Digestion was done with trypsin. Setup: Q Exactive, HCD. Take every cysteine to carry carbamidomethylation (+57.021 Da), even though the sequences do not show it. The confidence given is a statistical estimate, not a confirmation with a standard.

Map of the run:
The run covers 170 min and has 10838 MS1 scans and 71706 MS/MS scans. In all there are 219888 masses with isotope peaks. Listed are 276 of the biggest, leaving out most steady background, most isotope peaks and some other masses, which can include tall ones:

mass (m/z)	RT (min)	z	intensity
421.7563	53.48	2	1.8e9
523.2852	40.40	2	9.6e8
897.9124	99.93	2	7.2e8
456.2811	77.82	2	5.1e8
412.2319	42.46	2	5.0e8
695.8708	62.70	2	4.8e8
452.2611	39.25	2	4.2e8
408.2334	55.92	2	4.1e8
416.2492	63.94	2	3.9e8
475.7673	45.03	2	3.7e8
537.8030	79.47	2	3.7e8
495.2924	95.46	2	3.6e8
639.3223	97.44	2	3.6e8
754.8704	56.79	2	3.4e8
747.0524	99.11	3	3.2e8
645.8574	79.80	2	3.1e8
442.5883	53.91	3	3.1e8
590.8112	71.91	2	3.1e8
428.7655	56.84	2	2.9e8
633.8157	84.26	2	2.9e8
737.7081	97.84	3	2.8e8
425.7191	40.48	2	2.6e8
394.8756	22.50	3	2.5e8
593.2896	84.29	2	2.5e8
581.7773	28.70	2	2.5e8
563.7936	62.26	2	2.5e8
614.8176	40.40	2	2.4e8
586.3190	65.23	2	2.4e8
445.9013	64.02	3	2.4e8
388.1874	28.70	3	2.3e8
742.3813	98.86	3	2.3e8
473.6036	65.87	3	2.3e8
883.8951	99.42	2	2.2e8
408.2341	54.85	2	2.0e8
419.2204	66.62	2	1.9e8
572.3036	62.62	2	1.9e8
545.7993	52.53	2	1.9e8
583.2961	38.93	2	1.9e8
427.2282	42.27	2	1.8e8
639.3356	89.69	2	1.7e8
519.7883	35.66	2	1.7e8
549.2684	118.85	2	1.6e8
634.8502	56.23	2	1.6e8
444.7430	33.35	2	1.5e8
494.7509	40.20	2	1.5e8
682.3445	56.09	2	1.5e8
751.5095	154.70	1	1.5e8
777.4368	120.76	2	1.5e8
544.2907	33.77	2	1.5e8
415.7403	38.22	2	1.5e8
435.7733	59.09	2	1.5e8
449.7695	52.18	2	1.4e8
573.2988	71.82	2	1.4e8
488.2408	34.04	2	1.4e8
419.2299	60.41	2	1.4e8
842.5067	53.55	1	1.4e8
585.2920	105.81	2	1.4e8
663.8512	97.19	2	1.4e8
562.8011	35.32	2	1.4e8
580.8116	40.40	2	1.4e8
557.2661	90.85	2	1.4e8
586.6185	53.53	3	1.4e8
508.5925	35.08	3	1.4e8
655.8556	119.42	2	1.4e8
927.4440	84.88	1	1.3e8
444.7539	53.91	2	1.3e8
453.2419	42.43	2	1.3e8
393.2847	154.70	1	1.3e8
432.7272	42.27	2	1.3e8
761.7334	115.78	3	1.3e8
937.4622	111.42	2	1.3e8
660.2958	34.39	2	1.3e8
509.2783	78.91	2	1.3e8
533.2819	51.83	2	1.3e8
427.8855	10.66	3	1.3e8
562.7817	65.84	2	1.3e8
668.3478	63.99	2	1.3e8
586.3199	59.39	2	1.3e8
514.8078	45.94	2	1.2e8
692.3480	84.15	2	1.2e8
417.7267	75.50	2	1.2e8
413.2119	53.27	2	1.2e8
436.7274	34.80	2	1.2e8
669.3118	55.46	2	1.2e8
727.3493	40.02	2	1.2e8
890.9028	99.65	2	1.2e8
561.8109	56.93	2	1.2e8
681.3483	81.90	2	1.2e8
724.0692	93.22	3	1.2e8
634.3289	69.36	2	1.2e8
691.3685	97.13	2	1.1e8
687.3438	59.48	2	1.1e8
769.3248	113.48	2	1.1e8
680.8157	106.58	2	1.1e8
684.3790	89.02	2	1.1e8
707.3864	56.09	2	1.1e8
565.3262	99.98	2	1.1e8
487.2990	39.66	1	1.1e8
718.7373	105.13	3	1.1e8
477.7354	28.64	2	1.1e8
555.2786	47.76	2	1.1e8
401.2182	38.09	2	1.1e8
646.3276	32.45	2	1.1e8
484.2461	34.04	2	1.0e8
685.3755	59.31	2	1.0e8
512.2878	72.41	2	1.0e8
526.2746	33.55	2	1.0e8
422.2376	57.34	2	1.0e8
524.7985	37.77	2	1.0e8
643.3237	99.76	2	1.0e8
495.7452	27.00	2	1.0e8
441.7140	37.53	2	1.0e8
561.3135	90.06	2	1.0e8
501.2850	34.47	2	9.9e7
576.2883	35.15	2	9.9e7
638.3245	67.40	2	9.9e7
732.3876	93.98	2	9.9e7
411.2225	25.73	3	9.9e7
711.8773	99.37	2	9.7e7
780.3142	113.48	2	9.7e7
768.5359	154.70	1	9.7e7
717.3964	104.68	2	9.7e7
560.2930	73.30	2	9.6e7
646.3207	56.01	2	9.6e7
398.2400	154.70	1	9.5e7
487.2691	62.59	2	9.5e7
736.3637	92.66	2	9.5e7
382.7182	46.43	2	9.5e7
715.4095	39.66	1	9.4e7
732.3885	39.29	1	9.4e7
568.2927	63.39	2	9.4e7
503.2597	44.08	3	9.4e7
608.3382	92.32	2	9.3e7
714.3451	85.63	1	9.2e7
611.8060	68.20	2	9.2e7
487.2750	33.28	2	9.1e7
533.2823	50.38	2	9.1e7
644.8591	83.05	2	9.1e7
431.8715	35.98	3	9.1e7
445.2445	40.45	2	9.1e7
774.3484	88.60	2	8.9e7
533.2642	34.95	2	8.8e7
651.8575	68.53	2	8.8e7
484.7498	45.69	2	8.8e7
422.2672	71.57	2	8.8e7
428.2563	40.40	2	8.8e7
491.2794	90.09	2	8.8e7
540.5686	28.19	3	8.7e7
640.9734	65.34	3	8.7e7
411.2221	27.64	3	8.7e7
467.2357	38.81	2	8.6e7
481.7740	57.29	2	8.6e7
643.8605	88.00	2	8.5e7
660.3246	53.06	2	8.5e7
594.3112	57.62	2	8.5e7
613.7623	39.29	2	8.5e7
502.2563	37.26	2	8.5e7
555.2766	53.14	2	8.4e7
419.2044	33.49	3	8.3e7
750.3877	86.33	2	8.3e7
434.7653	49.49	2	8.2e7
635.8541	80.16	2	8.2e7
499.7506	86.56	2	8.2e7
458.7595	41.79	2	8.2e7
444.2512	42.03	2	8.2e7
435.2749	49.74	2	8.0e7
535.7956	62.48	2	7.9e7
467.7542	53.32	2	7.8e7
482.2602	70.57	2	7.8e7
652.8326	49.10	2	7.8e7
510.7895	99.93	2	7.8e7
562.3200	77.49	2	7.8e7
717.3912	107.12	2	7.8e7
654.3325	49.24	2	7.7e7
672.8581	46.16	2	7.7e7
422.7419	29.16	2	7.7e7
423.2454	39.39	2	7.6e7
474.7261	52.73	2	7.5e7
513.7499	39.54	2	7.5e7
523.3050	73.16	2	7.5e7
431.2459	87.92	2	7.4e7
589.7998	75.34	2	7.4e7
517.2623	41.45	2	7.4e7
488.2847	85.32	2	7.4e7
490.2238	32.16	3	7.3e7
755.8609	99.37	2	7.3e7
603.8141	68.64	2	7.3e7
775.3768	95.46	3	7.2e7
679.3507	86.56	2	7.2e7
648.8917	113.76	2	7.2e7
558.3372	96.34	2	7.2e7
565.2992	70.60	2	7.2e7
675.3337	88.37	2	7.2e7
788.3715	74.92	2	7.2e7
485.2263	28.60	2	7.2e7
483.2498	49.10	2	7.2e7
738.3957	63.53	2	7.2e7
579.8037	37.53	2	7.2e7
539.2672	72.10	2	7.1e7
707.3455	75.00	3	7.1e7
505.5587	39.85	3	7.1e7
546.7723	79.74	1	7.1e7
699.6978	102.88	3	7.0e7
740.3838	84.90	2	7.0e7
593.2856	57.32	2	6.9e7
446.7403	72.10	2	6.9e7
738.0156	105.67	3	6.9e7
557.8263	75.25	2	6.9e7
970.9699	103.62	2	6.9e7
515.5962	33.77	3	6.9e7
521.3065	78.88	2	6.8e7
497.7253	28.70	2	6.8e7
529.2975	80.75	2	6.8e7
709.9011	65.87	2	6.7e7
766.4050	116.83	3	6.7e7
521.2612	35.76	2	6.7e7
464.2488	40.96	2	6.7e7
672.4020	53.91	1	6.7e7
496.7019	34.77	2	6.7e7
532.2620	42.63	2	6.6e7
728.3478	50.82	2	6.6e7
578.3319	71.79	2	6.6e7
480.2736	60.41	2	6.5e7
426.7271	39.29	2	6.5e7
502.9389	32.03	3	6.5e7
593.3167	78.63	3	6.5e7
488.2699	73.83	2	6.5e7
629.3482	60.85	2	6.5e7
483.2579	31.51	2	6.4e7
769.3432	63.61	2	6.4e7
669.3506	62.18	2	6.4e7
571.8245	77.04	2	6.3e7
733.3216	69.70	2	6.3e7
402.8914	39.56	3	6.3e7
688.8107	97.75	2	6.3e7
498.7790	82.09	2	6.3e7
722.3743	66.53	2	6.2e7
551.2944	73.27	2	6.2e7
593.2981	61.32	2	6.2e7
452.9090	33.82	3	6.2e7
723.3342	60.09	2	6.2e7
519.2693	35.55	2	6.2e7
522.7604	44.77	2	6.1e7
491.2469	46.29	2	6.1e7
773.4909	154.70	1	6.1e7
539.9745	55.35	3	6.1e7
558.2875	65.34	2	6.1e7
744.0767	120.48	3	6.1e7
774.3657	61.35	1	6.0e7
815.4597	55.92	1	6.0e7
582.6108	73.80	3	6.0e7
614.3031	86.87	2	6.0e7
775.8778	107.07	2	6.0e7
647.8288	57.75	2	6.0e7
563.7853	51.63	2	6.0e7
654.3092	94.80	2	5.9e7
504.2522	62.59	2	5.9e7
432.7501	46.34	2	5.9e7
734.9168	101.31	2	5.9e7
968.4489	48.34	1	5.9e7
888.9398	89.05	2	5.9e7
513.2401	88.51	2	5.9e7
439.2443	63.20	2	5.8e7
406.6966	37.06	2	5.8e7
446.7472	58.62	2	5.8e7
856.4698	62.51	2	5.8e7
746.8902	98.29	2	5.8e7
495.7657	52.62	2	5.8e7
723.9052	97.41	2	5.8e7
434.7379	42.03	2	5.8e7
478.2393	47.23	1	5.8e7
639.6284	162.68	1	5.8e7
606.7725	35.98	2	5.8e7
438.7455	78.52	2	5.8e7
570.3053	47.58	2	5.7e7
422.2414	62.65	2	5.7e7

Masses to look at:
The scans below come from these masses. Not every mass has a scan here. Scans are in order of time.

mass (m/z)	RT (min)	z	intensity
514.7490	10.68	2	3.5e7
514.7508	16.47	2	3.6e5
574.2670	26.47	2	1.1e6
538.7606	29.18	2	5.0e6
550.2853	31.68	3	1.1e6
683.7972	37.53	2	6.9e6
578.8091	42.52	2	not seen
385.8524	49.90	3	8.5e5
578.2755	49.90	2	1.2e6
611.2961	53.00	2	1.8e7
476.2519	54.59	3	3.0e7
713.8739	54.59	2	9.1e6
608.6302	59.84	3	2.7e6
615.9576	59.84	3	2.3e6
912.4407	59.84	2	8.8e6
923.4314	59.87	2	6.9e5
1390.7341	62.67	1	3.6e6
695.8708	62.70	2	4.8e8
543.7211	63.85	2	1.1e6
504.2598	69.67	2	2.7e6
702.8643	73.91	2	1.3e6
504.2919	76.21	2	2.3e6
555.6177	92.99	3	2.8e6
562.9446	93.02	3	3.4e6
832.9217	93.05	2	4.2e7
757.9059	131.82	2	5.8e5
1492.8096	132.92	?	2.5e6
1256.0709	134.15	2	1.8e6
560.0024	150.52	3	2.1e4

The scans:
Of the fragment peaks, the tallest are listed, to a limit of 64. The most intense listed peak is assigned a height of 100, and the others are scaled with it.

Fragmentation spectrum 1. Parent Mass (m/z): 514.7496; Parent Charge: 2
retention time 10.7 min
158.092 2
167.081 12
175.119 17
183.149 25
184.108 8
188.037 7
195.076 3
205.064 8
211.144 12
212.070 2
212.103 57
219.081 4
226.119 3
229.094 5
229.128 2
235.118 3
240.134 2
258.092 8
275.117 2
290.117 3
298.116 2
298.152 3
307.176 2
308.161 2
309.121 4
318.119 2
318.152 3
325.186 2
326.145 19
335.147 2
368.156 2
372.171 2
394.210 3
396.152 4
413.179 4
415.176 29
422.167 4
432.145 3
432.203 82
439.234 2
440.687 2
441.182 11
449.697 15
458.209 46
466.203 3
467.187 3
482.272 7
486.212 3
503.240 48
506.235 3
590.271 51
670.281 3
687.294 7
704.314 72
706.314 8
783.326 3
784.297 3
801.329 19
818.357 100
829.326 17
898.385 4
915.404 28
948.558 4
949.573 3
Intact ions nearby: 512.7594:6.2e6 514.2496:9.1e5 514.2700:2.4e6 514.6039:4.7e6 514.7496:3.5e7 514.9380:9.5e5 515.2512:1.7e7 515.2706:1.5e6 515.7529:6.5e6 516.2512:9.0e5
Proposed sequence: LPNNSAPCR
Conf.: high
Interpreted peaks: 158.09 y1-NH3; 175.12 y1; 183.15 a2; 184.11 internal-PN-CO; 211.14 b2; 212.10 internal-PN; 229.09 internal-NN; 258.09 internal-PC; 307.18 b3-H2O; 308.16 b3-NH3; 325.19 b3; 326.15 internal-PNN; 335.15 y2; 413.18 internal-PNNS; 415.18 y3-NH3; 432.20 y3; 439.23 b4; 449.70 y8-NH3^2+; 458.21 y8^2+; 486.21 y4-NH3; 503.24 y4; 506.24 parent-NH3^2+; 590.27 y5; 687.29 y6-NH3; 704.31 y6; 801.33 y7-NH3; 818.36 y7; 898.39 y8-NH3; 915.40 y8

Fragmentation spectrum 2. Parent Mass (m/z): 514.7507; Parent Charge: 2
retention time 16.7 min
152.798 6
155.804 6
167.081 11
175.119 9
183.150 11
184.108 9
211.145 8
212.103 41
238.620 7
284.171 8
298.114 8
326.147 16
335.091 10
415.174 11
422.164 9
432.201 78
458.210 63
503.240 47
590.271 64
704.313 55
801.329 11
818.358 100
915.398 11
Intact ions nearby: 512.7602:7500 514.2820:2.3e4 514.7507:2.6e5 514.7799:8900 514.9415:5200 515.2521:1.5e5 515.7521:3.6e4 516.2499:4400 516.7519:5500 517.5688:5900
Same precursor as scan 1, but 6 min later. Recurring here: scan 1's b2, y1, y3, y4, y5, y6, y7 and y8^2+.
Proposed sequence: LPNNSAPCR
Conf.: high
Interpreted peaks: 175.12 y1; 183.15 a2; 184.11 internal-PN-CO; 211.15 b2; 212.10 internal-PN; 326.15 internal-PNN; 415.17 y3-NH3; 432.20 y3; 458.21 y8^2+; 503.24 y4; 590.27 y5; 704.31 y6; 801.33 y7-NH3; 818.36 y7

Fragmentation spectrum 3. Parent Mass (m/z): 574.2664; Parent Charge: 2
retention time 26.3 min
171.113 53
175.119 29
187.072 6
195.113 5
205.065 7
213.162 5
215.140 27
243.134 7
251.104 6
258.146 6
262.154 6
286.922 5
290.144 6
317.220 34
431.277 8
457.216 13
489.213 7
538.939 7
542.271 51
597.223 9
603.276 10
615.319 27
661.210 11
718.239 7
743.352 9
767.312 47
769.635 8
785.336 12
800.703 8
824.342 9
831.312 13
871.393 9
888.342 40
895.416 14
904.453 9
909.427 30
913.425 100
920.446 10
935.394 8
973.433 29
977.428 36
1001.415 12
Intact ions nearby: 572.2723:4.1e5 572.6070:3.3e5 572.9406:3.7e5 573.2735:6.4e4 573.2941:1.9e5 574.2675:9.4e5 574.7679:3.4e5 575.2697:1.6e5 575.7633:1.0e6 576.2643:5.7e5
Proposed sequence: AVSM[Oxidation]TSTDGLK with a sodium ion in place of a proton (+21.982 Da); the site is not settled
Conf.: fairly high
Interpreted peaks: 171.11 b2; 258.15 b3; 317.22 y3; 457.22 y9-CH4SO^2+; 489.21 y9^2+; 542.27 parent-CH4SO^2+; 743.35 y7; 824.34 b9-CH4SO; 831.31 b8; 888.34 b9; 913.43 y9-CH4SO; 973.43 a10; 977.43 y9; 1001.42 b10

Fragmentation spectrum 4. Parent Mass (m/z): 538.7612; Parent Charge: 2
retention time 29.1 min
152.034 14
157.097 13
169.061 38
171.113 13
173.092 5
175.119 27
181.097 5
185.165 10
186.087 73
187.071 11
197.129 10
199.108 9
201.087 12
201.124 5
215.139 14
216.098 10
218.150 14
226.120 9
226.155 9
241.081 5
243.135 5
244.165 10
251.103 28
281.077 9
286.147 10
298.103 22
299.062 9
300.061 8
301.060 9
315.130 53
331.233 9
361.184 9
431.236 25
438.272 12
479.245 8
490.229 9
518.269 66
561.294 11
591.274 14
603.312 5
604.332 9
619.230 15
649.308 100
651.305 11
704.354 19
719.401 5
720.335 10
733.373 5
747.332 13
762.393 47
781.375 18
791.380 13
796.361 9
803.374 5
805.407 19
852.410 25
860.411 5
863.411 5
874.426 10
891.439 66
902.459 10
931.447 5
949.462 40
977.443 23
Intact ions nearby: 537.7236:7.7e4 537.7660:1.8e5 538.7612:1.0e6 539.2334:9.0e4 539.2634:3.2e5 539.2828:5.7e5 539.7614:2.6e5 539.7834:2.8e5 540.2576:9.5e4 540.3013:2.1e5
Proposed sequence: GQEIMSGAQR
Conf.: high
Interpreted peaks: 169.06 b2-NH3; 175.12 y1; 186.09 b2; 215.14 internal-EI-CO; 216.10 internal-SGA; 243.14 internal-EI; 298.10 b3-NH3; 315.13 b3; 431.24 y4; 518.27 y5; 649.31 y6; 762.39 y7; 891.44 y8

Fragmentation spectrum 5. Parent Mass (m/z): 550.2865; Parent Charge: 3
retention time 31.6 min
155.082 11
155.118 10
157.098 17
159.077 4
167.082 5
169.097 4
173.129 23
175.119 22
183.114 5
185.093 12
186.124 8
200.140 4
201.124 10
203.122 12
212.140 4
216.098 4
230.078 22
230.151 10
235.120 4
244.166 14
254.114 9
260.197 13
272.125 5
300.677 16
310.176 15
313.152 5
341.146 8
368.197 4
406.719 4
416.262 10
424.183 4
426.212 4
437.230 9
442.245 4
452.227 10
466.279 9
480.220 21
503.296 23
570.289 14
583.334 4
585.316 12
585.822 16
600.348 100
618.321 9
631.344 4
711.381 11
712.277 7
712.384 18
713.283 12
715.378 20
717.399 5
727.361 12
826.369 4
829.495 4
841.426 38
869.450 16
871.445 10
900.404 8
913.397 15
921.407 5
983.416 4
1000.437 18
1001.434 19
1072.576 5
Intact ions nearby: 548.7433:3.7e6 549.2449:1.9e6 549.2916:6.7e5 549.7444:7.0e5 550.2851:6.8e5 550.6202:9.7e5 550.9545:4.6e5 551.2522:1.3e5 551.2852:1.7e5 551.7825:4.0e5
Proposed sequence: no reliable match

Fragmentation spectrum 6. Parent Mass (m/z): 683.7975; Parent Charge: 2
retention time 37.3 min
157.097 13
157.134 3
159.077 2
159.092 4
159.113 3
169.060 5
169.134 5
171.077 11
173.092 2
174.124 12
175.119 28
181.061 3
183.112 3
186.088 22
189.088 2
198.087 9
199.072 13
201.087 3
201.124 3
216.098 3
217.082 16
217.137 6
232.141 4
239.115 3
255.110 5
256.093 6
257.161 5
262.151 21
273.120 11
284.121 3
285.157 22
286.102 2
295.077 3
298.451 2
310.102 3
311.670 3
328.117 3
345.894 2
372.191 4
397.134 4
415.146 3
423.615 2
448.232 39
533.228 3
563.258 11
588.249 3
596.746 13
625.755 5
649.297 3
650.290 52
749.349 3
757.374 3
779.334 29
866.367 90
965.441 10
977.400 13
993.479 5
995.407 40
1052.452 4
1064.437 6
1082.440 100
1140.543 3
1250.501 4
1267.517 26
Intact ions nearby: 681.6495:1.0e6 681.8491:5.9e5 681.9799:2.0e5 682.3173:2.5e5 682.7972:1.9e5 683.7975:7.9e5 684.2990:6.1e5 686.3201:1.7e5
Proposed sequence: VGQSESESDWSR
Conf.: high
Interpreted peaks: 157.10 b2; 159.09 imm(W); 175.12 y1; 186.09 internal-GQ; 189.09 internal-SE-CO; 198.09 internal-QS-H2O; 199.07 internal-SE-H2O; 216.10 internal-QS; 217.08 internal-SE; 255.11 internal-GQS-H2O; 257.16 a3; 262.15 y2; 273.12 internal-GQS; 285.16 b3; 372.19 b4; 448.23 y3; 563.26 y4; 596.75 y10-H2O^2+; 625.76 y11-NH3^2+; 650.29 y5; 779.33 y6; 866.37 y7; 977.40 y8-H2O; 995.41 y8; 1064.44 y9-H2O; 1082.44 y9; 1250.50 y11-NH3; 1267.52 y11

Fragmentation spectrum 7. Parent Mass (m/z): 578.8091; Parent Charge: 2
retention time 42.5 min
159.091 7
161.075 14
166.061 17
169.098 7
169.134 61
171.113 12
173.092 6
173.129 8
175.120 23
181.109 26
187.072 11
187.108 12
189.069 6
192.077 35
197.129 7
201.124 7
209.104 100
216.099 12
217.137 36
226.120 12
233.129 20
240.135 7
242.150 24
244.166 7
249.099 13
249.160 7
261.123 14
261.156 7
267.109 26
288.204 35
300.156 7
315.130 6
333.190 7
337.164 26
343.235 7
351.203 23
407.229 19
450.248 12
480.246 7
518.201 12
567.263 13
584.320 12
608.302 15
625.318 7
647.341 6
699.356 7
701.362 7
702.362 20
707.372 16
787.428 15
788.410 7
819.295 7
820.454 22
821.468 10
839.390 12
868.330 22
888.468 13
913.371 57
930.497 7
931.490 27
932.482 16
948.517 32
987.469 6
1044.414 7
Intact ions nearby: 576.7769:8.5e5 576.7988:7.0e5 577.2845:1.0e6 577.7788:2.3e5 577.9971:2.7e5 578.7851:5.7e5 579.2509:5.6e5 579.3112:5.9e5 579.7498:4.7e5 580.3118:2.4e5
Proposed sequence: AHQLVQEGFK
Conf.: high
Interpreted peaks: 181.11 a2; 209.10 b2; 315.13 internal-QEG; 333.19 y3-H2O; 337.16 b3; 351.20 y3; 450.25 b4; 480.25 y4; 608.30 y5; 707.37 y6; 788.41 b7-H2O; 820.45 y7; 930.50 y8-H2O; 931.49 y8-NH3; 948.52 y8

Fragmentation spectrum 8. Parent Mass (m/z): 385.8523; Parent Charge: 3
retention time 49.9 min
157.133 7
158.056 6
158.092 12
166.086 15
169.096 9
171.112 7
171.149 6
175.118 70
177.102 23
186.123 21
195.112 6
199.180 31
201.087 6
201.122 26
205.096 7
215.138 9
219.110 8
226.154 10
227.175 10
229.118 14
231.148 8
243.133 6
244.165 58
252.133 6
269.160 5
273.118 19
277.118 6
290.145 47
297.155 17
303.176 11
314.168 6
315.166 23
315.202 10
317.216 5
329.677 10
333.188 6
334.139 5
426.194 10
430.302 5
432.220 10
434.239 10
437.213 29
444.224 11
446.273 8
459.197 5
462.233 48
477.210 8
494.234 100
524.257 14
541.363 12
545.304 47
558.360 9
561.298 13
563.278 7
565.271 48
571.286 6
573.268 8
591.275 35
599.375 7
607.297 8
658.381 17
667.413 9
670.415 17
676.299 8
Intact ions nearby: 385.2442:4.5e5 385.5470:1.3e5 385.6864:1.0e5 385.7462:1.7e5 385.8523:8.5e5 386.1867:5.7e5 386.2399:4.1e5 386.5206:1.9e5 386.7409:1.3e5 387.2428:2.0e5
Proposed sequence: KGEFEAGFDR
Conf.: high
Interpreted peaks: 158.09 y1-NH3; 169.10 b2-NH3; 175.12 y1; 177.10 internal-GF-CO; 186.12 b2; 201.09 internal-EA; 205.10 internal-GF; 219.11 y3^2+; 273.12 y2-NH3; 277.12 internal-EF; 290.15 y2; 297.16 b3-H2O; 315.17 b3; 334.14 internal-GEF; 434.24 a4; 437.21 y3; 444.22 b4-H2O; 462.23 b4; 477.21 y4-NH3; 494.23 y4; 563.28 a5; 565.27 y5; 573.27 b5-H2O; 591.28 b5; 676.30 y6-H2O

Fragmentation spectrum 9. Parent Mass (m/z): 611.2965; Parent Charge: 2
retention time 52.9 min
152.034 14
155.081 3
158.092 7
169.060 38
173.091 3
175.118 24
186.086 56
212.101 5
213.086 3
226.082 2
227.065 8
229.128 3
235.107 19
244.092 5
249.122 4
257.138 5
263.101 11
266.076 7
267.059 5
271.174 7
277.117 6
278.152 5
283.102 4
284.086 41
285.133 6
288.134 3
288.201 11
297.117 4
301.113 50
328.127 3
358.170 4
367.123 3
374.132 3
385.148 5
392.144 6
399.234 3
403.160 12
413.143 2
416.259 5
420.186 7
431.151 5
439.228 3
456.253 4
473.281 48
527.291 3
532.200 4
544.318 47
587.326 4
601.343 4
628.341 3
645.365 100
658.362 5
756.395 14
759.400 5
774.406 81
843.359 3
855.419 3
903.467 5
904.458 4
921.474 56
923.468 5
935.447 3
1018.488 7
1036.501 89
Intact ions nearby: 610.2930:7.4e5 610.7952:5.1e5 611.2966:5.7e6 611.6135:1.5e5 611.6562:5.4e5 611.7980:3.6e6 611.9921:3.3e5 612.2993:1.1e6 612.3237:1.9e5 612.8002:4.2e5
Proposed sequence: GQDFETAGQLR
Conf.: high
Interpreted peaks: 155.08 internal-TA-H2O; 158.09 a2; 169.06 b2-NH3; 173.09 internal-TA; 175.12 y1; 186.09 b2; 235.11 internal-DF-CO; 244.09 internal-QD; 249.12 internal-FE-CO; 263.10 internal-DF; 271.17 y2-NH3; 277.12 internal-FE; 283.10 b3-H2O; 284.09 b3-NH3; 288.20 y2; 301.11 b3; 358.17 internal-TAGQ; 374.13 internal-DFE-H2O; 392.14 internal-DFE; 399.23 y3-NH3; 416.26 y3; 431.15 b4-NH3; 456.25 y4-NH3; 473.28 y4; 527.29 y5-NH3; 544.32 y5; 628.34 y6-NH3; 645.37 y6; 756.40 y7-H2O; 774.41 y7; 903.47 y8-H2O; 921.47 y8; 1018.49 y9-H2O; 1036.50 y9

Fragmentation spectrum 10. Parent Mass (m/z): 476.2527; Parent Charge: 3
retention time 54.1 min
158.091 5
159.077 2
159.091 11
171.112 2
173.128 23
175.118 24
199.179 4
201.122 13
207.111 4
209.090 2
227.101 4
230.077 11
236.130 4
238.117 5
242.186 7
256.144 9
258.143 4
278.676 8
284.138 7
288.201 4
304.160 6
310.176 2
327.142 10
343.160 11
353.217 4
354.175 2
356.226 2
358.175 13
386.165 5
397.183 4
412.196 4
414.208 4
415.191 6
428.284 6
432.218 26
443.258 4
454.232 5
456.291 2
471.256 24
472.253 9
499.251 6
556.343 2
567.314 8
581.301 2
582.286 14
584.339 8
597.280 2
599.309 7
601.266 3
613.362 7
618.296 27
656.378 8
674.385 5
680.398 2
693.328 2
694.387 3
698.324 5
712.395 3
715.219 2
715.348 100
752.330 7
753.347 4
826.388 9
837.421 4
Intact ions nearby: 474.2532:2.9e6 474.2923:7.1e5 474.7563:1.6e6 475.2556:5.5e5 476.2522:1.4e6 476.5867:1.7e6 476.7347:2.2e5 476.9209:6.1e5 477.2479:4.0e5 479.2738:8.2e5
Proposed sequence: IKNDIQPWQER
Conf.: high
Interpreted peaks: 158.09 y1-NH3; 159.09 imm(W); 175.12 y1; 230.08 internal-ND; 236.13 b4^2+; 242.19 b2; 256.14 internal-PW-CO; 284.14 internal-PW; 304.16 y2; 343.16 internal-NDI; 356.23 b3; 358.18 y5^2+; 412.20 internal-QPW; 414.21 y3-H2O; 415.19 y3-NH3; 432.22 y3; 443.26 a4; 454.23 b4-NH3; 471.26 b4; 556.34 a5; 567.31 b5-NH3; 584.34 b5; 601.27 y4-NH3; 618.30 y4; 694.39 b6-H2O; 698.32 y5-NH3; 712.40 b6; 715.35 y5; 826.39 y6-NH3

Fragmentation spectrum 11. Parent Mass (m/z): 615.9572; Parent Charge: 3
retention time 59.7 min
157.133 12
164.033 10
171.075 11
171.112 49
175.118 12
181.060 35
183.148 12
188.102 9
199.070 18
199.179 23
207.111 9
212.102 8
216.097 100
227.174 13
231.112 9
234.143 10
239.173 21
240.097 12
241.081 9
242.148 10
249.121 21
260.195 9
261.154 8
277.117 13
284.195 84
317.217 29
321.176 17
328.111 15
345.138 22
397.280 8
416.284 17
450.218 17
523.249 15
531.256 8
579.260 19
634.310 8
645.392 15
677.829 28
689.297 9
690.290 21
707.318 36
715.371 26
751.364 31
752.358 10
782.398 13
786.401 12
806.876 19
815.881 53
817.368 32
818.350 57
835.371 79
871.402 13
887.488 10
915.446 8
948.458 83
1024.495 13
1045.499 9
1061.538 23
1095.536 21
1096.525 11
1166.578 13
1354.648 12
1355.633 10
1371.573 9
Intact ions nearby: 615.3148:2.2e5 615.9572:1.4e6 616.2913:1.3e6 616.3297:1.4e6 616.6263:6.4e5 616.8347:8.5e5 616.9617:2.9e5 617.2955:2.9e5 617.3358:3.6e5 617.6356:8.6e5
Proposed sequence: SQEFSTAADNQTQVGIK with a sodium ion in place of a proton (+21.982 Da); the site is not settled
Conf.: fairly high
Interpreted peaks: 188.10 a2; 199.07 b2-NH3; 216.10 b2; 260.20 y2; 317.22 y3; 328.11 b3-NH3; 345.14 b3; 416.28 y4; 634.31 y12^2+; 645.39 y6; 677.83 y13^2+; 751.36 y14^2+; 806.88 y15-H2O^2+; 815.88 y15^2+; 871.40 y16-NH3^2+; 887.49 y8; 1024.50 y9; 1095.54 y10; 1166.58 y11; 1354.65 y13

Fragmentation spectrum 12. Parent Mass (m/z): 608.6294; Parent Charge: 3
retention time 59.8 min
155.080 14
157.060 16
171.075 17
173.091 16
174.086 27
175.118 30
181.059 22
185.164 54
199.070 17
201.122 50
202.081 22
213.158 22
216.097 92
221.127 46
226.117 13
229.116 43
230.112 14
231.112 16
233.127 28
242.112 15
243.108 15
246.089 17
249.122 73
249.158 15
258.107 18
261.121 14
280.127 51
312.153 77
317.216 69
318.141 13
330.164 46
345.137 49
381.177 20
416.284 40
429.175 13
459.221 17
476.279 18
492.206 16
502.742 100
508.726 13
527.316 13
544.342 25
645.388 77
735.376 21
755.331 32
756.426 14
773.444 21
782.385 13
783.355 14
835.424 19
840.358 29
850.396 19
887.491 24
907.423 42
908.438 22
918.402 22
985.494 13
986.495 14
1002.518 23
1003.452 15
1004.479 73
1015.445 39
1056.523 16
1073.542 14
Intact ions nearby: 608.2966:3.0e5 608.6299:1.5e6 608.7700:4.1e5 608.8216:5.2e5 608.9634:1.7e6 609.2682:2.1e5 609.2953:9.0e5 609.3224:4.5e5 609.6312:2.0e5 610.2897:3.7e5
Relative to scan 11, the neutral mass is about 21.98 Da lighter. Shared peaks include that scan's b2, b3, y3, y4, y6 and y8. Moved by the same mass: scan 11's y9 to 1002.52, y10 to 1073.54.
Proposed sequence: SQEFSTAADNQTQVGIK
Conf.: high
Interpreted peaks: 199.07 b2-NH3; 216.10 b2; 258.11 internal-AAD; 317.22 y3; 345.14 b3; 416.28 y4; 492.21 b4; 527.32 y5-NH3; 544.34 y5; 645.39 y6; 756.43 y7-NH3; 773.44 y7; 887.49 y8; 985.49 y9-NH3; 986.50 y9-NH3 M+1; 1002.52 y9; 1056.52 y10-NH3; 1073.54 y10

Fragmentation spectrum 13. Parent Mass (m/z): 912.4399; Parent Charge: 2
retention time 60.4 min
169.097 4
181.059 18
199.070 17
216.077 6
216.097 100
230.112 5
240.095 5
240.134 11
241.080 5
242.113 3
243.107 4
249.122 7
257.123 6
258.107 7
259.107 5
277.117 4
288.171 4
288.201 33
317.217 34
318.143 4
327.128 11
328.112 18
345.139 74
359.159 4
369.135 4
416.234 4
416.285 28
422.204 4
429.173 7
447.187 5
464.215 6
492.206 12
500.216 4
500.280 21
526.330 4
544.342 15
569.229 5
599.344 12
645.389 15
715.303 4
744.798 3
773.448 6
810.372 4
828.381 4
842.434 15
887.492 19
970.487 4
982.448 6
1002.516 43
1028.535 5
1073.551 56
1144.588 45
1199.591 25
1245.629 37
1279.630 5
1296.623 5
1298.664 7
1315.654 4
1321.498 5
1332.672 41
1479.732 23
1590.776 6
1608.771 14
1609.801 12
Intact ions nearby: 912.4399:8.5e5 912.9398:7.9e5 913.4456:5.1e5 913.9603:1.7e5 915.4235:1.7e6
The same neutral mass as scan 12, in a different charge state. Recurring here: scan 12's y3, y4, y5, y6, y7, y8, y9 and y10.
Proposed sequence: SQEFSTAADNQTQVGIK
Conf.: high
Interpreted peaks: 199.07 b2-NH3; 216.10 b2; 230.11 internal-QT; 240.10 internal-QE-H2O; 243.11 internal-NQ; 249.12 internal-EF-CO; 258.11 internal-QE; 259.11 internal-EF-H2O; 277.12 internal-EF; 317.22 y3; 327.13 b3-H2O; 328.11 b3-NH3; 345.14 b3; 416.29 y4; 429.17 internal-ADNQ; 464.22 a4; 492.21 b4; 544.34 y5; 645.39 y6; 773.45 y7; 887.49 y8; 1002.52 y9; 1073.55 y10; 1144.59 y11; 1245.63 y12; 1332.67 y13; 1479.73 y14; 1590.78 y15-H2O; 1608.77 y15

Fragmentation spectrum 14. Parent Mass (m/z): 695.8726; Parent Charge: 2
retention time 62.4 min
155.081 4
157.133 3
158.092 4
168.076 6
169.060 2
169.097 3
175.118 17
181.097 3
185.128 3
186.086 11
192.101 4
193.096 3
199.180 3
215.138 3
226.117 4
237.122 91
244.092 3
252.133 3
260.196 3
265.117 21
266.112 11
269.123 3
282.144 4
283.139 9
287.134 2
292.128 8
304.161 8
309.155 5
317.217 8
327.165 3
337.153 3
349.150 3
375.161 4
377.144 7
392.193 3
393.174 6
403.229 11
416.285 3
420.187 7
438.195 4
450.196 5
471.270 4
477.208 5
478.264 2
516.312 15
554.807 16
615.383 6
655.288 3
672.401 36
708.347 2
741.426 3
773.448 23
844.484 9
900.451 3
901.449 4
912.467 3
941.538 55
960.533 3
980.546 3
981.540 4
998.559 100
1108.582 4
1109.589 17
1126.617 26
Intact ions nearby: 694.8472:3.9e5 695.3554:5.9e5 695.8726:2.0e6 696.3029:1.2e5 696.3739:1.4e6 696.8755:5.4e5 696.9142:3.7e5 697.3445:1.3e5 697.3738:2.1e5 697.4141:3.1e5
Proposed sequence: TYQGPATGVIVER
Conf.: high
Interpreted peaks: 155.08 internal-GP; 158.09 y1-NH3; 169.10 internal-PA; 175.12 y1; 186.09 internal-QG; 226.12 internal-GPA; 237.12 a2; 265.12 b2; 283.14 internal-QGP; 287.13 y2-NH3; 292.13 internal-YQ; 304.16 y2; 327.17 internal-GPAT; 349.15 internal-YQG; 375.16 b3-H2O; 393.17 b3; 403.23 y3; 450.20 b4; 471.27 y9^2+; 516.31 y4; 554.81 y11-H2O^2+; 615.38 y5; 672.40 y6; 773.45 y7; 844.48 y8; 941.54 y9; 980.55 y10-H2O; 981.54 y10-NH3; 998.56 y10; 1109.59 y11-NH3; 1126.62 y11

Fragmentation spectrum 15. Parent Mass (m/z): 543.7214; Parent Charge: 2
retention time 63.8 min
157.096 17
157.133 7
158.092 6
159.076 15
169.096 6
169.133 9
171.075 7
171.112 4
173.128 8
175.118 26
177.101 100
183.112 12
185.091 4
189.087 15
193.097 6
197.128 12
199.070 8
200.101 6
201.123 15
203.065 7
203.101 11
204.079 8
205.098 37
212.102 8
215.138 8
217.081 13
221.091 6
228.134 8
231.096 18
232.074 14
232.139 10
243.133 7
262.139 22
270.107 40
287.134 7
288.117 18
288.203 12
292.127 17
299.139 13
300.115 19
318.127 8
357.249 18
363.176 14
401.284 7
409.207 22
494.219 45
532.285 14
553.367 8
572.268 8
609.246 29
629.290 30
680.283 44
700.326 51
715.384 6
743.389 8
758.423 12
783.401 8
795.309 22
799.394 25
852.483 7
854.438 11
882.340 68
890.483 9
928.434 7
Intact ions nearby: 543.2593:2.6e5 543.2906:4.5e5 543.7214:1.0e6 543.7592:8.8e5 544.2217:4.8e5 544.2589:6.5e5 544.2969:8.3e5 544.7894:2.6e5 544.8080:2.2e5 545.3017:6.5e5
Proposed sequence: GFSDADMMGR
Conf.: high
Interpreted peaks: 158.09 y1-NH3; 175.12 y1; 177.10 a2; 205.10 b2; 232.14 y2; 292.13 b3; 363.18 y3; 494.22 y4; 609.25 y5; 680.28 y6; 795.31 y7; 882.34 y8

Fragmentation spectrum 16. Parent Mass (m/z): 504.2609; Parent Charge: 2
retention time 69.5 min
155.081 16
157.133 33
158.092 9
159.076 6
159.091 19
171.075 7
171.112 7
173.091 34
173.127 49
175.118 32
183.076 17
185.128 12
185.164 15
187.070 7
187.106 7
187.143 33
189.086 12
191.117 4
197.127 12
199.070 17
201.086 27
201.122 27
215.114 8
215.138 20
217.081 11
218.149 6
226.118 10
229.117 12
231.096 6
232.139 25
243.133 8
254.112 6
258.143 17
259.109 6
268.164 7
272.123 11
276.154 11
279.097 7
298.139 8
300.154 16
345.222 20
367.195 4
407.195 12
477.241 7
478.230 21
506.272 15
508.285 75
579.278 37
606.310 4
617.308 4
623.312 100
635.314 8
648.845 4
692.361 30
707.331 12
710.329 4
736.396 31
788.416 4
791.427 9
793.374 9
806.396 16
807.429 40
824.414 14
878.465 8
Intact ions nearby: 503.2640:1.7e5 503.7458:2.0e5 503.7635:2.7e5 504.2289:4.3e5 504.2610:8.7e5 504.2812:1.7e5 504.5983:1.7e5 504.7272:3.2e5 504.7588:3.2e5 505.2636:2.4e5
Proposed sequence: EAALDYIGR
Conf.: high
Interpreted peaks: 157.13 internal-AL-CO; 158.09 y1-NH3; 171.11 internal-IG; 173.09 a2; 175.12 y1; 183.08 b2-H2O; 185.13 internal-AL; 201.09 b2; 201.12 internal-LD-CO; 215.11 y2-NH3; 229.12 internal-LD; 232.14 y2; 254.11 b3-H2O; 272.12 b3; 279.10 internal-DY; 300.15 internal-ALD; 345.22 y3; 367.20 b4-H2O; 508.29 y4; 623.31 y5; 736.40 y6; 807.43 y7; 878.47 y8

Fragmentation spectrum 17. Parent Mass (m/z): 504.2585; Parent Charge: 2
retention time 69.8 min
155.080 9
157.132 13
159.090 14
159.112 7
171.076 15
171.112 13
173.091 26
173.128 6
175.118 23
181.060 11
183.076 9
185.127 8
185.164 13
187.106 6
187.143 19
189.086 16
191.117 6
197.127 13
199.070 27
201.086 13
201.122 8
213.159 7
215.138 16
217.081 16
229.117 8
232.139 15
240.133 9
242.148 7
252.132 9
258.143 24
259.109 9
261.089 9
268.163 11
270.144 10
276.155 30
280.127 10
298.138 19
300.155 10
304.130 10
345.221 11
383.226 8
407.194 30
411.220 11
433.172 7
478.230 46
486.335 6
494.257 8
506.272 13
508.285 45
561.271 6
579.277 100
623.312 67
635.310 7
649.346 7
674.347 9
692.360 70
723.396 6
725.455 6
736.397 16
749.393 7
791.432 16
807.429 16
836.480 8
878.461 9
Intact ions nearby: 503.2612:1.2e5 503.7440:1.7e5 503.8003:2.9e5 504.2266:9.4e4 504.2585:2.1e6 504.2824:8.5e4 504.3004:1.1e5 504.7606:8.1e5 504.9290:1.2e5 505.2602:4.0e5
Same precursor as scan 16 and at about the same time. Recurring here: scan 16's y1, y2, y3, y4, y5, y6, y7 and y8.
Proposed sequence: EAALDYIGR
Conf.: fairly high
Interpreted peaks: 173.09 a2; 175.12 y1; 183.08 b2-H2O; 201.09 b2; 232.14 y2; 300.16 internal-ALD; 345.22 y3; 508.29 y4; 623.31 y5; 736.40 y6; 807.43 y7; 878.46 y8

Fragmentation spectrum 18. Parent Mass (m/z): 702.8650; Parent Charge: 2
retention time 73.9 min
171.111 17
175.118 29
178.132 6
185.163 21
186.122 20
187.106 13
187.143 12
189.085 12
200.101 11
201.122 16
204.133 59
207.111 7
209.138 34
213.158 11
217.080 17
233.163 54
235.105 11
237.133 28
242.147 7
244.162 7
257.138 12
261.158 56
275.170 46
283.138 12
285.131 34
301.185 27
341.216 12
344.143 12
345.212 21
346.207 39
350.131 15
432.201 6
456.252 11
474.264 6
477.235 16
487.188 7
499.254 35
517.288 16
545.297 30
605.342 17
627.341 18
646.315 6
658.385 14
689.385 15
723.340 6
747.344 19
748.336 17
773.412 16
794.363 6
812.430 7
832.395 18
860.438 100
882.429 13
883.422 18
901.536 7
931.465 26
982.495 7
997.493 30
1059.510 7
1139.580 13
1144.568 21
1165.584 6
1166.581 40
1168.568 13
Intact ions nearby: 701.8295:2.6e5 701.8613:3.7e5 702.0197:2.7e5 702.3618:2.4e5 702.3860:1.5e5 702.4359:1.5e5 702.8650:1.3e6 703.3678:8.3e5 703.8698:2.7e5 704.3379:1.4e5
Proposed sequence: no peptide assigned

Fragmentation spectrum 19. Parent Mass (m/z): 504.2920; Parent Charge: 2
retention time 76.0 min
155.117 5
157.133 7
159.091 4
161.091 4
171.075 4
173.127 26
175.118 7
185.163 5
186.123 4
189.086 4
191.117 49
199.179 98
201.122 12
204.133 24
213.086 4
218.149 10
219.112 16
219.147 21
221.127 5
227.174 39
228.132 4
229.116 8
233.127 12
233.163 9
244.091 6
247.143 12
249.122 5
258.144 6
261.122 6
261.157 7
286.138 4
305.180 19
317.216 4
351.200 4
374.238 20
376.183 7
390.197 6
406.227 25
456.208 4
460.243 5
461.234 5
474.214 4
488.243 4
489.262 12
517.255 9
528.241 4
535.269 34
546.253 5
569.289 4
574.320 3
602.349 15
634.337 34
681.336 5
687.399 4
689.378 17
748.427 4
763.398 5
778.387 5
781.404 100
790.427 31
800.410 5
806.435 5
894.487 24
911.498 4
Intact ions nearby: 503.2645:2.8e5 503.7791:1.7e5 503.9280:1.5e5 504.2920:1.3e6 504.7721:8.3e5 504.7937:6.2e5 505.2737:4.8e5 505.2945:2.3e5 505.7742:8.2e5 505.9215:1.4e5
Proposed sequence: ILFVETSAK
Conf.: high
Interpreted peaks: 161.09 internal-TS-CO; 171.08 internal-TS-H2O; 189.09 internal-TS; 199.18 a2; 201.12 y2-NH3; 218.15 y2; 219.15 internal-FV-CO; 227.17 b2; 229.12 internal-VE; 233.16 internal-LF-CO; 247.14 internal-FV; 261.16 internal-LF; 305.18 y3; 374.24 b3; 376.18 internal-FVE; 406.23 y4; 517.26 y5-H2O; 535.27 y5; 602.35 b5; 634.34 y6; 763.40 y7-H2O; 781.40 y7; 790.43 b7; 894.49 y8

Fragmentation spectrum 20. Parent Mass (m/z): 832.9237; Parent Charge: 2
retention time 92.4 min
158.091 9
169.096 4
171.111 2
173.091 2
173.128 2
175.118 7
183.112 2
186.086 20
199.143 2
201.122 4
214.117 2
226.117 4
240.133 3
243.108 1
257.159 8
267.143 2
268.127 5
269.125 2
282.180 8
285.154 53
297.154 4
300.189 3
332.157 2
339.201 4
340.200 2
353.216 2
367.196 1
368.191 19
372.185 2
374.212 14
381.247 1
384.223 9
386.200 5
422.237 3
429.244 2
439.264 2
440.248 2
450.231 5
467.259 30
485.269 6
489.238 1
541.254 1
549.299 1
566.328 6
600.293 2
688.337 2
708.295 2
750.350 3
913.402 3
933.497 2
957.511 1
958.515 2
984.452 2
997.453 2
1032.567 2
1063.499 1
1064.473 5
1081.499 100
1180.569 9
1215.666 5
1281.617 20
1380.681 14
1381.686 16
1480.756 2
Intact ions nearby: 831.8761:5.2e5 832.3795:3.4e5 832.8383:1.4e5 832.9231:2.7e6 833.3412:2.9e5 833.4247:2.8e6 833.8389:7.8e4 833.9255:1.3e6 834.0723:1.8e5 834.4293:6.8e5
Proposed sequence: NAVVTVPAYFNDAQR
Conf.: high
Interpreted peaks: 158.09 a2; 169.10 internal-PA; 171.11 internal-AV; 173.13 internal-VT-CO; 175.12 y1; 183.11 internal-VT-H2O; 186.09 b2; 199.14 internal-VV; 201.12 internal-VT; 257.16 a3; 267.14 b3-H2O; 268.13 b3-NH3; 282.18 internal-VVT-H2O; 285.15 b3; 300.19 internal-VVT; 332.16 internal-PAY; 367.20 b4-NH3; 374.21 y3; 384.22 b4; 467.26 b5-H2O; 485.27 b5; 489.24 y4; 541.25 y9^2+; 566.33 b6-H2O; 708.30 internal-PAYFND; 750.35 y6; 984.45 y8; 1063.50 y9-H2O; 1064.47 y9-NH3; 1081.50 y9; 1180.57 y10; 1281.62 y11; 1380.68 y12; 1381.69 y12 M+1

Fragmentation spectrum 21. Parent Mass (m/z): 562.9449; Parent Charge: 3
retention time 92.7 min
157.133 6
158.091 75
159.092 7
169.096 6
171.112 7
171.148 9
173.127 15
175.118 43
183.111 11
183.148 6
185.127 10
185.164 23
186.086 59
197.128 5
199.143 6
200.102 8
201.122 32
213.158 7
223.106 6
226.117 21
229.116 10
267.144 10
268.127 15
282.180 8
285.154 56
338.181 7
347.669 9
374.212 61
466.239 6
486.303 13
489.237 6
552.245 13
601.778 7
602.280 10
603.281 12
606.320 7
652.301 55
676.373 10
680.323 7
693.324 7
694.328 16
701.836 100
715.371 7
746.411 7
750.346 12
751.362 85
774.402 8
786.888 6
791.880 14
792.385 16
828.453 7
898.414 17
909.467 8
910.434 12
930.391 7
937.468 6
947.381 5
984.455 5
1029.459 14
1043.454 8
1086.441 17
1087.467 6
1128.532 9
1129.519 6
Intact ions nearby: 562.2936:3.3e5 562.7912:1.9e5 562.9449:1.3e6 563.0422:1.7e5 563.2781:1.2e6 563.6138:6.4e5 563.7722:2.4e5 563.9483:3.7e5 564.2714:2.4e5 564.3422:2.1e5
Proposed sequence: unassigned

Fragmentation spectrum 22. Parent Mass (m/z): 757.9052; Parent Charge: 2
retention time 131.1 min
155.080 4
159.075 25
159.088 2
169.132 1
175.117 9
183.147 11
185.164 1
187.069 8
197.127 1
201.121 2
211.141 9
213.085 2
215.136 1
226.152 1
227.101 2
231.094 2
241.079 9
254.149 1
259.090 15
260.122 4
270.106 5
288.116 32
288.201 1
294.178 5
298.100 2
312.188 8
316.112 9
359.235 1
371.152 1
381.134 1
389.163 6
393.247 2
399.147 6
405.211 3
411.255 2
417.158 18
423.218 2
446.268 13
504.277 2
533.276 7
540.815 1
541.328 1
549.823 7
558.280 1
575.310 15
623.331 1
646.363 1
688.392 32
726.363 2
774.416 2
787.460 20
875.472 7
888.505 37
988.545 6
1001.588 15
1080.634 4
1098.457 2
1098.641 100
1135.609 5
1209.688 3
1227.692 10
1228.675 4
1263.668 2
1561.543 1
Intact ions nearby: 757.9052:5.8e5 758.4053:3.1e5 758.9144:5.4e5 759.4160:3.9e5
Proposed sequence: TGEEPLTVLESAIR
Conf.: high
Interpreted peaks: 159.08 b2; 175.12 y1; 183.15 internal-PL-CO; 187.07 internal-GE; 197.13 internal-LT-H2O; 201.12 internal-TV; 211.14 internal-PL; 215.14 internal-LT; 227.10 internal-EP; 231.09 internal-EE-CO; 241.08 internal-EE-H2O; 259.09 internal-EE; 260.12 a3; 270.11 b3-H2O; 288.12 b3; 288.20 y2; 294.18 internal-PLT-H2O; 298.10 internal-GEE-H2O; 312.19 internal-PLT; 316.11 internal-GEE; 359.24 y3; 389.16 a4; 399.15 b4-H2O; 411.26 internal-PLTV; 417.16 b4; 446.27 y4; 540.82 y10-H2O^2+; 549.82 y10^2+; 558.28 y5-NH3; 575.31 y5; 688.39 y6; 787.46 y7; 888.51 y8; 1001.59 y9; 1080.63 y10-H2O; 1098.64 y10; 1227.69 y11

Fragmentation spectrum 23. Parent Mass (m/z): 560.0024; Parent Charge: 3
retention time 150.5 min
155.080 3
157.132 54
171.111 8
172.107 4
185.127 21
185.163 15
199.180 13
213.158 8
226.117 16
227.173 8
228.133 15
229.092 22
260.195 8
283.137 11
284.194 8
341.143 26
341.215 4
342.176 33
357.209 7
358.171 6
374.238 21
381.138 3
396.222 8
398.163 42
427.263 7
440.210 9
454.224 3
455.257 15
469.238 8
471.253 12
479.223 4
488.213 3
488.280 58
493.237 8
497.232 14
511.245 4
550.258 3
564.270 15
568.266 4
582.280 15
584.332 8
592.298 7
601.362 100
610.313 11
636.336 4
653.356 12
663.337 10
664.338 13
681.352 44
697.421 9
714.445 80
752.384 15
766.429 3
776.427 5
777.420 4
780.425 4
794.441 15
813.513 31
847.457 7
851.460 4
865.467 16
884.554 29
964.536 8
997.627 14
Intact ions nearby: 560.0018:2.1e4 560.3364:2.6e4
Proposed sequence: AIGPQDVLAVLLNNLK
Conf.: high
Interpreted peaks: 155.08 internal-GP; 157.13 a2; 171.11 internal-IG; 185.13 b2; 185.16 internal-VL-CO; 199.18 internal-LL-CO; 213.16 internal-VL; 226.12 internal-PQ; 227.17 internal-LL; 228.13 internal-LN; 229.09 internal-NN; 260.20 y2; 283.14 internal-GPQ; 284.19 internal-VLA; 341.14 internal-PQD; 341.22 internal-LLN; 342.18 internal-LNN; 357.21 y3-NH3; 374.24 y3; 396.22 internal-IGPQ; 398.16 internal-GPQD; 440.21 internal-PQDV; 455.26 internal-LLNN; 471.25 y4-NH3; 488.28 y4; 564.27 b6-H2O; 582.28 b6; 584.33 y5-NH3; 601.36 y5; 653.36 a7; 663.34 b7-H2O; 681.35 b7; 697.42 y6-NH3; 714.45 y6; 776.43 b8-H2O; 794.44 b8; 813.51 y7; 847.46 b9-H2O; 865.47 b9; 884.55 y8; 964.54 b10; 997.63 y9

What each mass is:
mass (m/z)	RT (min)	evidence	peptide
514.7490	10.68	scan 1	LPNNSAPCR
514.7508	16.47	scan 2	LPNNSAPCR
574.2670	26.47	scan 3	AVSM[Oxidation]TSTDGLK and a sodium ion in place of a proton (+21.982 Da), position not fixed by the fragments
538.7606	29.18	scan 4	GQEIMSGAQR
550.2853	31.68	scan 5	unknown
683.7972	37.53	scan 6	VGQSESESDWSR
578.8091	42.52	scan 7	AHQLVQEGFK
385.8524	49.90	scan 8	KGEFEAGFDR
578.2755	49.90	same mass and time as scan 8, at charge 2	KGEFEAGFDR
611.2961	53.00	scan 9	GQDFETAGQLR
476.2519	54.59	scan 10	IKNDIQPWQER
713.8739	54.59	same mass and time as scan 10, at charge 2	IKNDIQPWQER
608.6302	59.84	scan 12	SQEFSTAADNQTQVGIK
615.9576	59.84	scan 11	SQEFSTAADNQTQVGIK plus a sodium ion in place of a proton (+21.982 Da), site not determined
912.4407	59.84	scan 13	SQEFSTAADNQTQVGIK
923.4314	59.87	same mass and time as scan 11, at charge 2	SQEFSTAADNQTQVGIK and a sodium ion in place of a proton (+21.982 Da), position not fixed by the fragments
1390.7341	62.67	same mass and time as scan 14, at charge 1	TYQGPATGVIVER
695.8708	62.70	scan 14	TYQGPATGVIVER
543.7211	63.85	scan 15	GFSDADMMGR
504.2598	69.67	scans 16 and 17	EAALDYIGR
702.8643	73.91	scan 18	unknown
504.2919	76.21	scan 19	ILFVETSAK
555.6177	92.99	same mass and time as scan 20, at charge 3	NAVVTVPAYFNDAQR
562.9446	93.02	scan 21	unknown
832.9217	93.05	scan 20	NAVVTVPAYFNDAQR
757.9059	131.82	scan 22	TGEEPLTVLESAIR
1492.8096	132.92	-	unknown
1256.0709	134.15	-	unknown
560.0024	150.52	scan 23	AIGPQDVLAVLLNNLK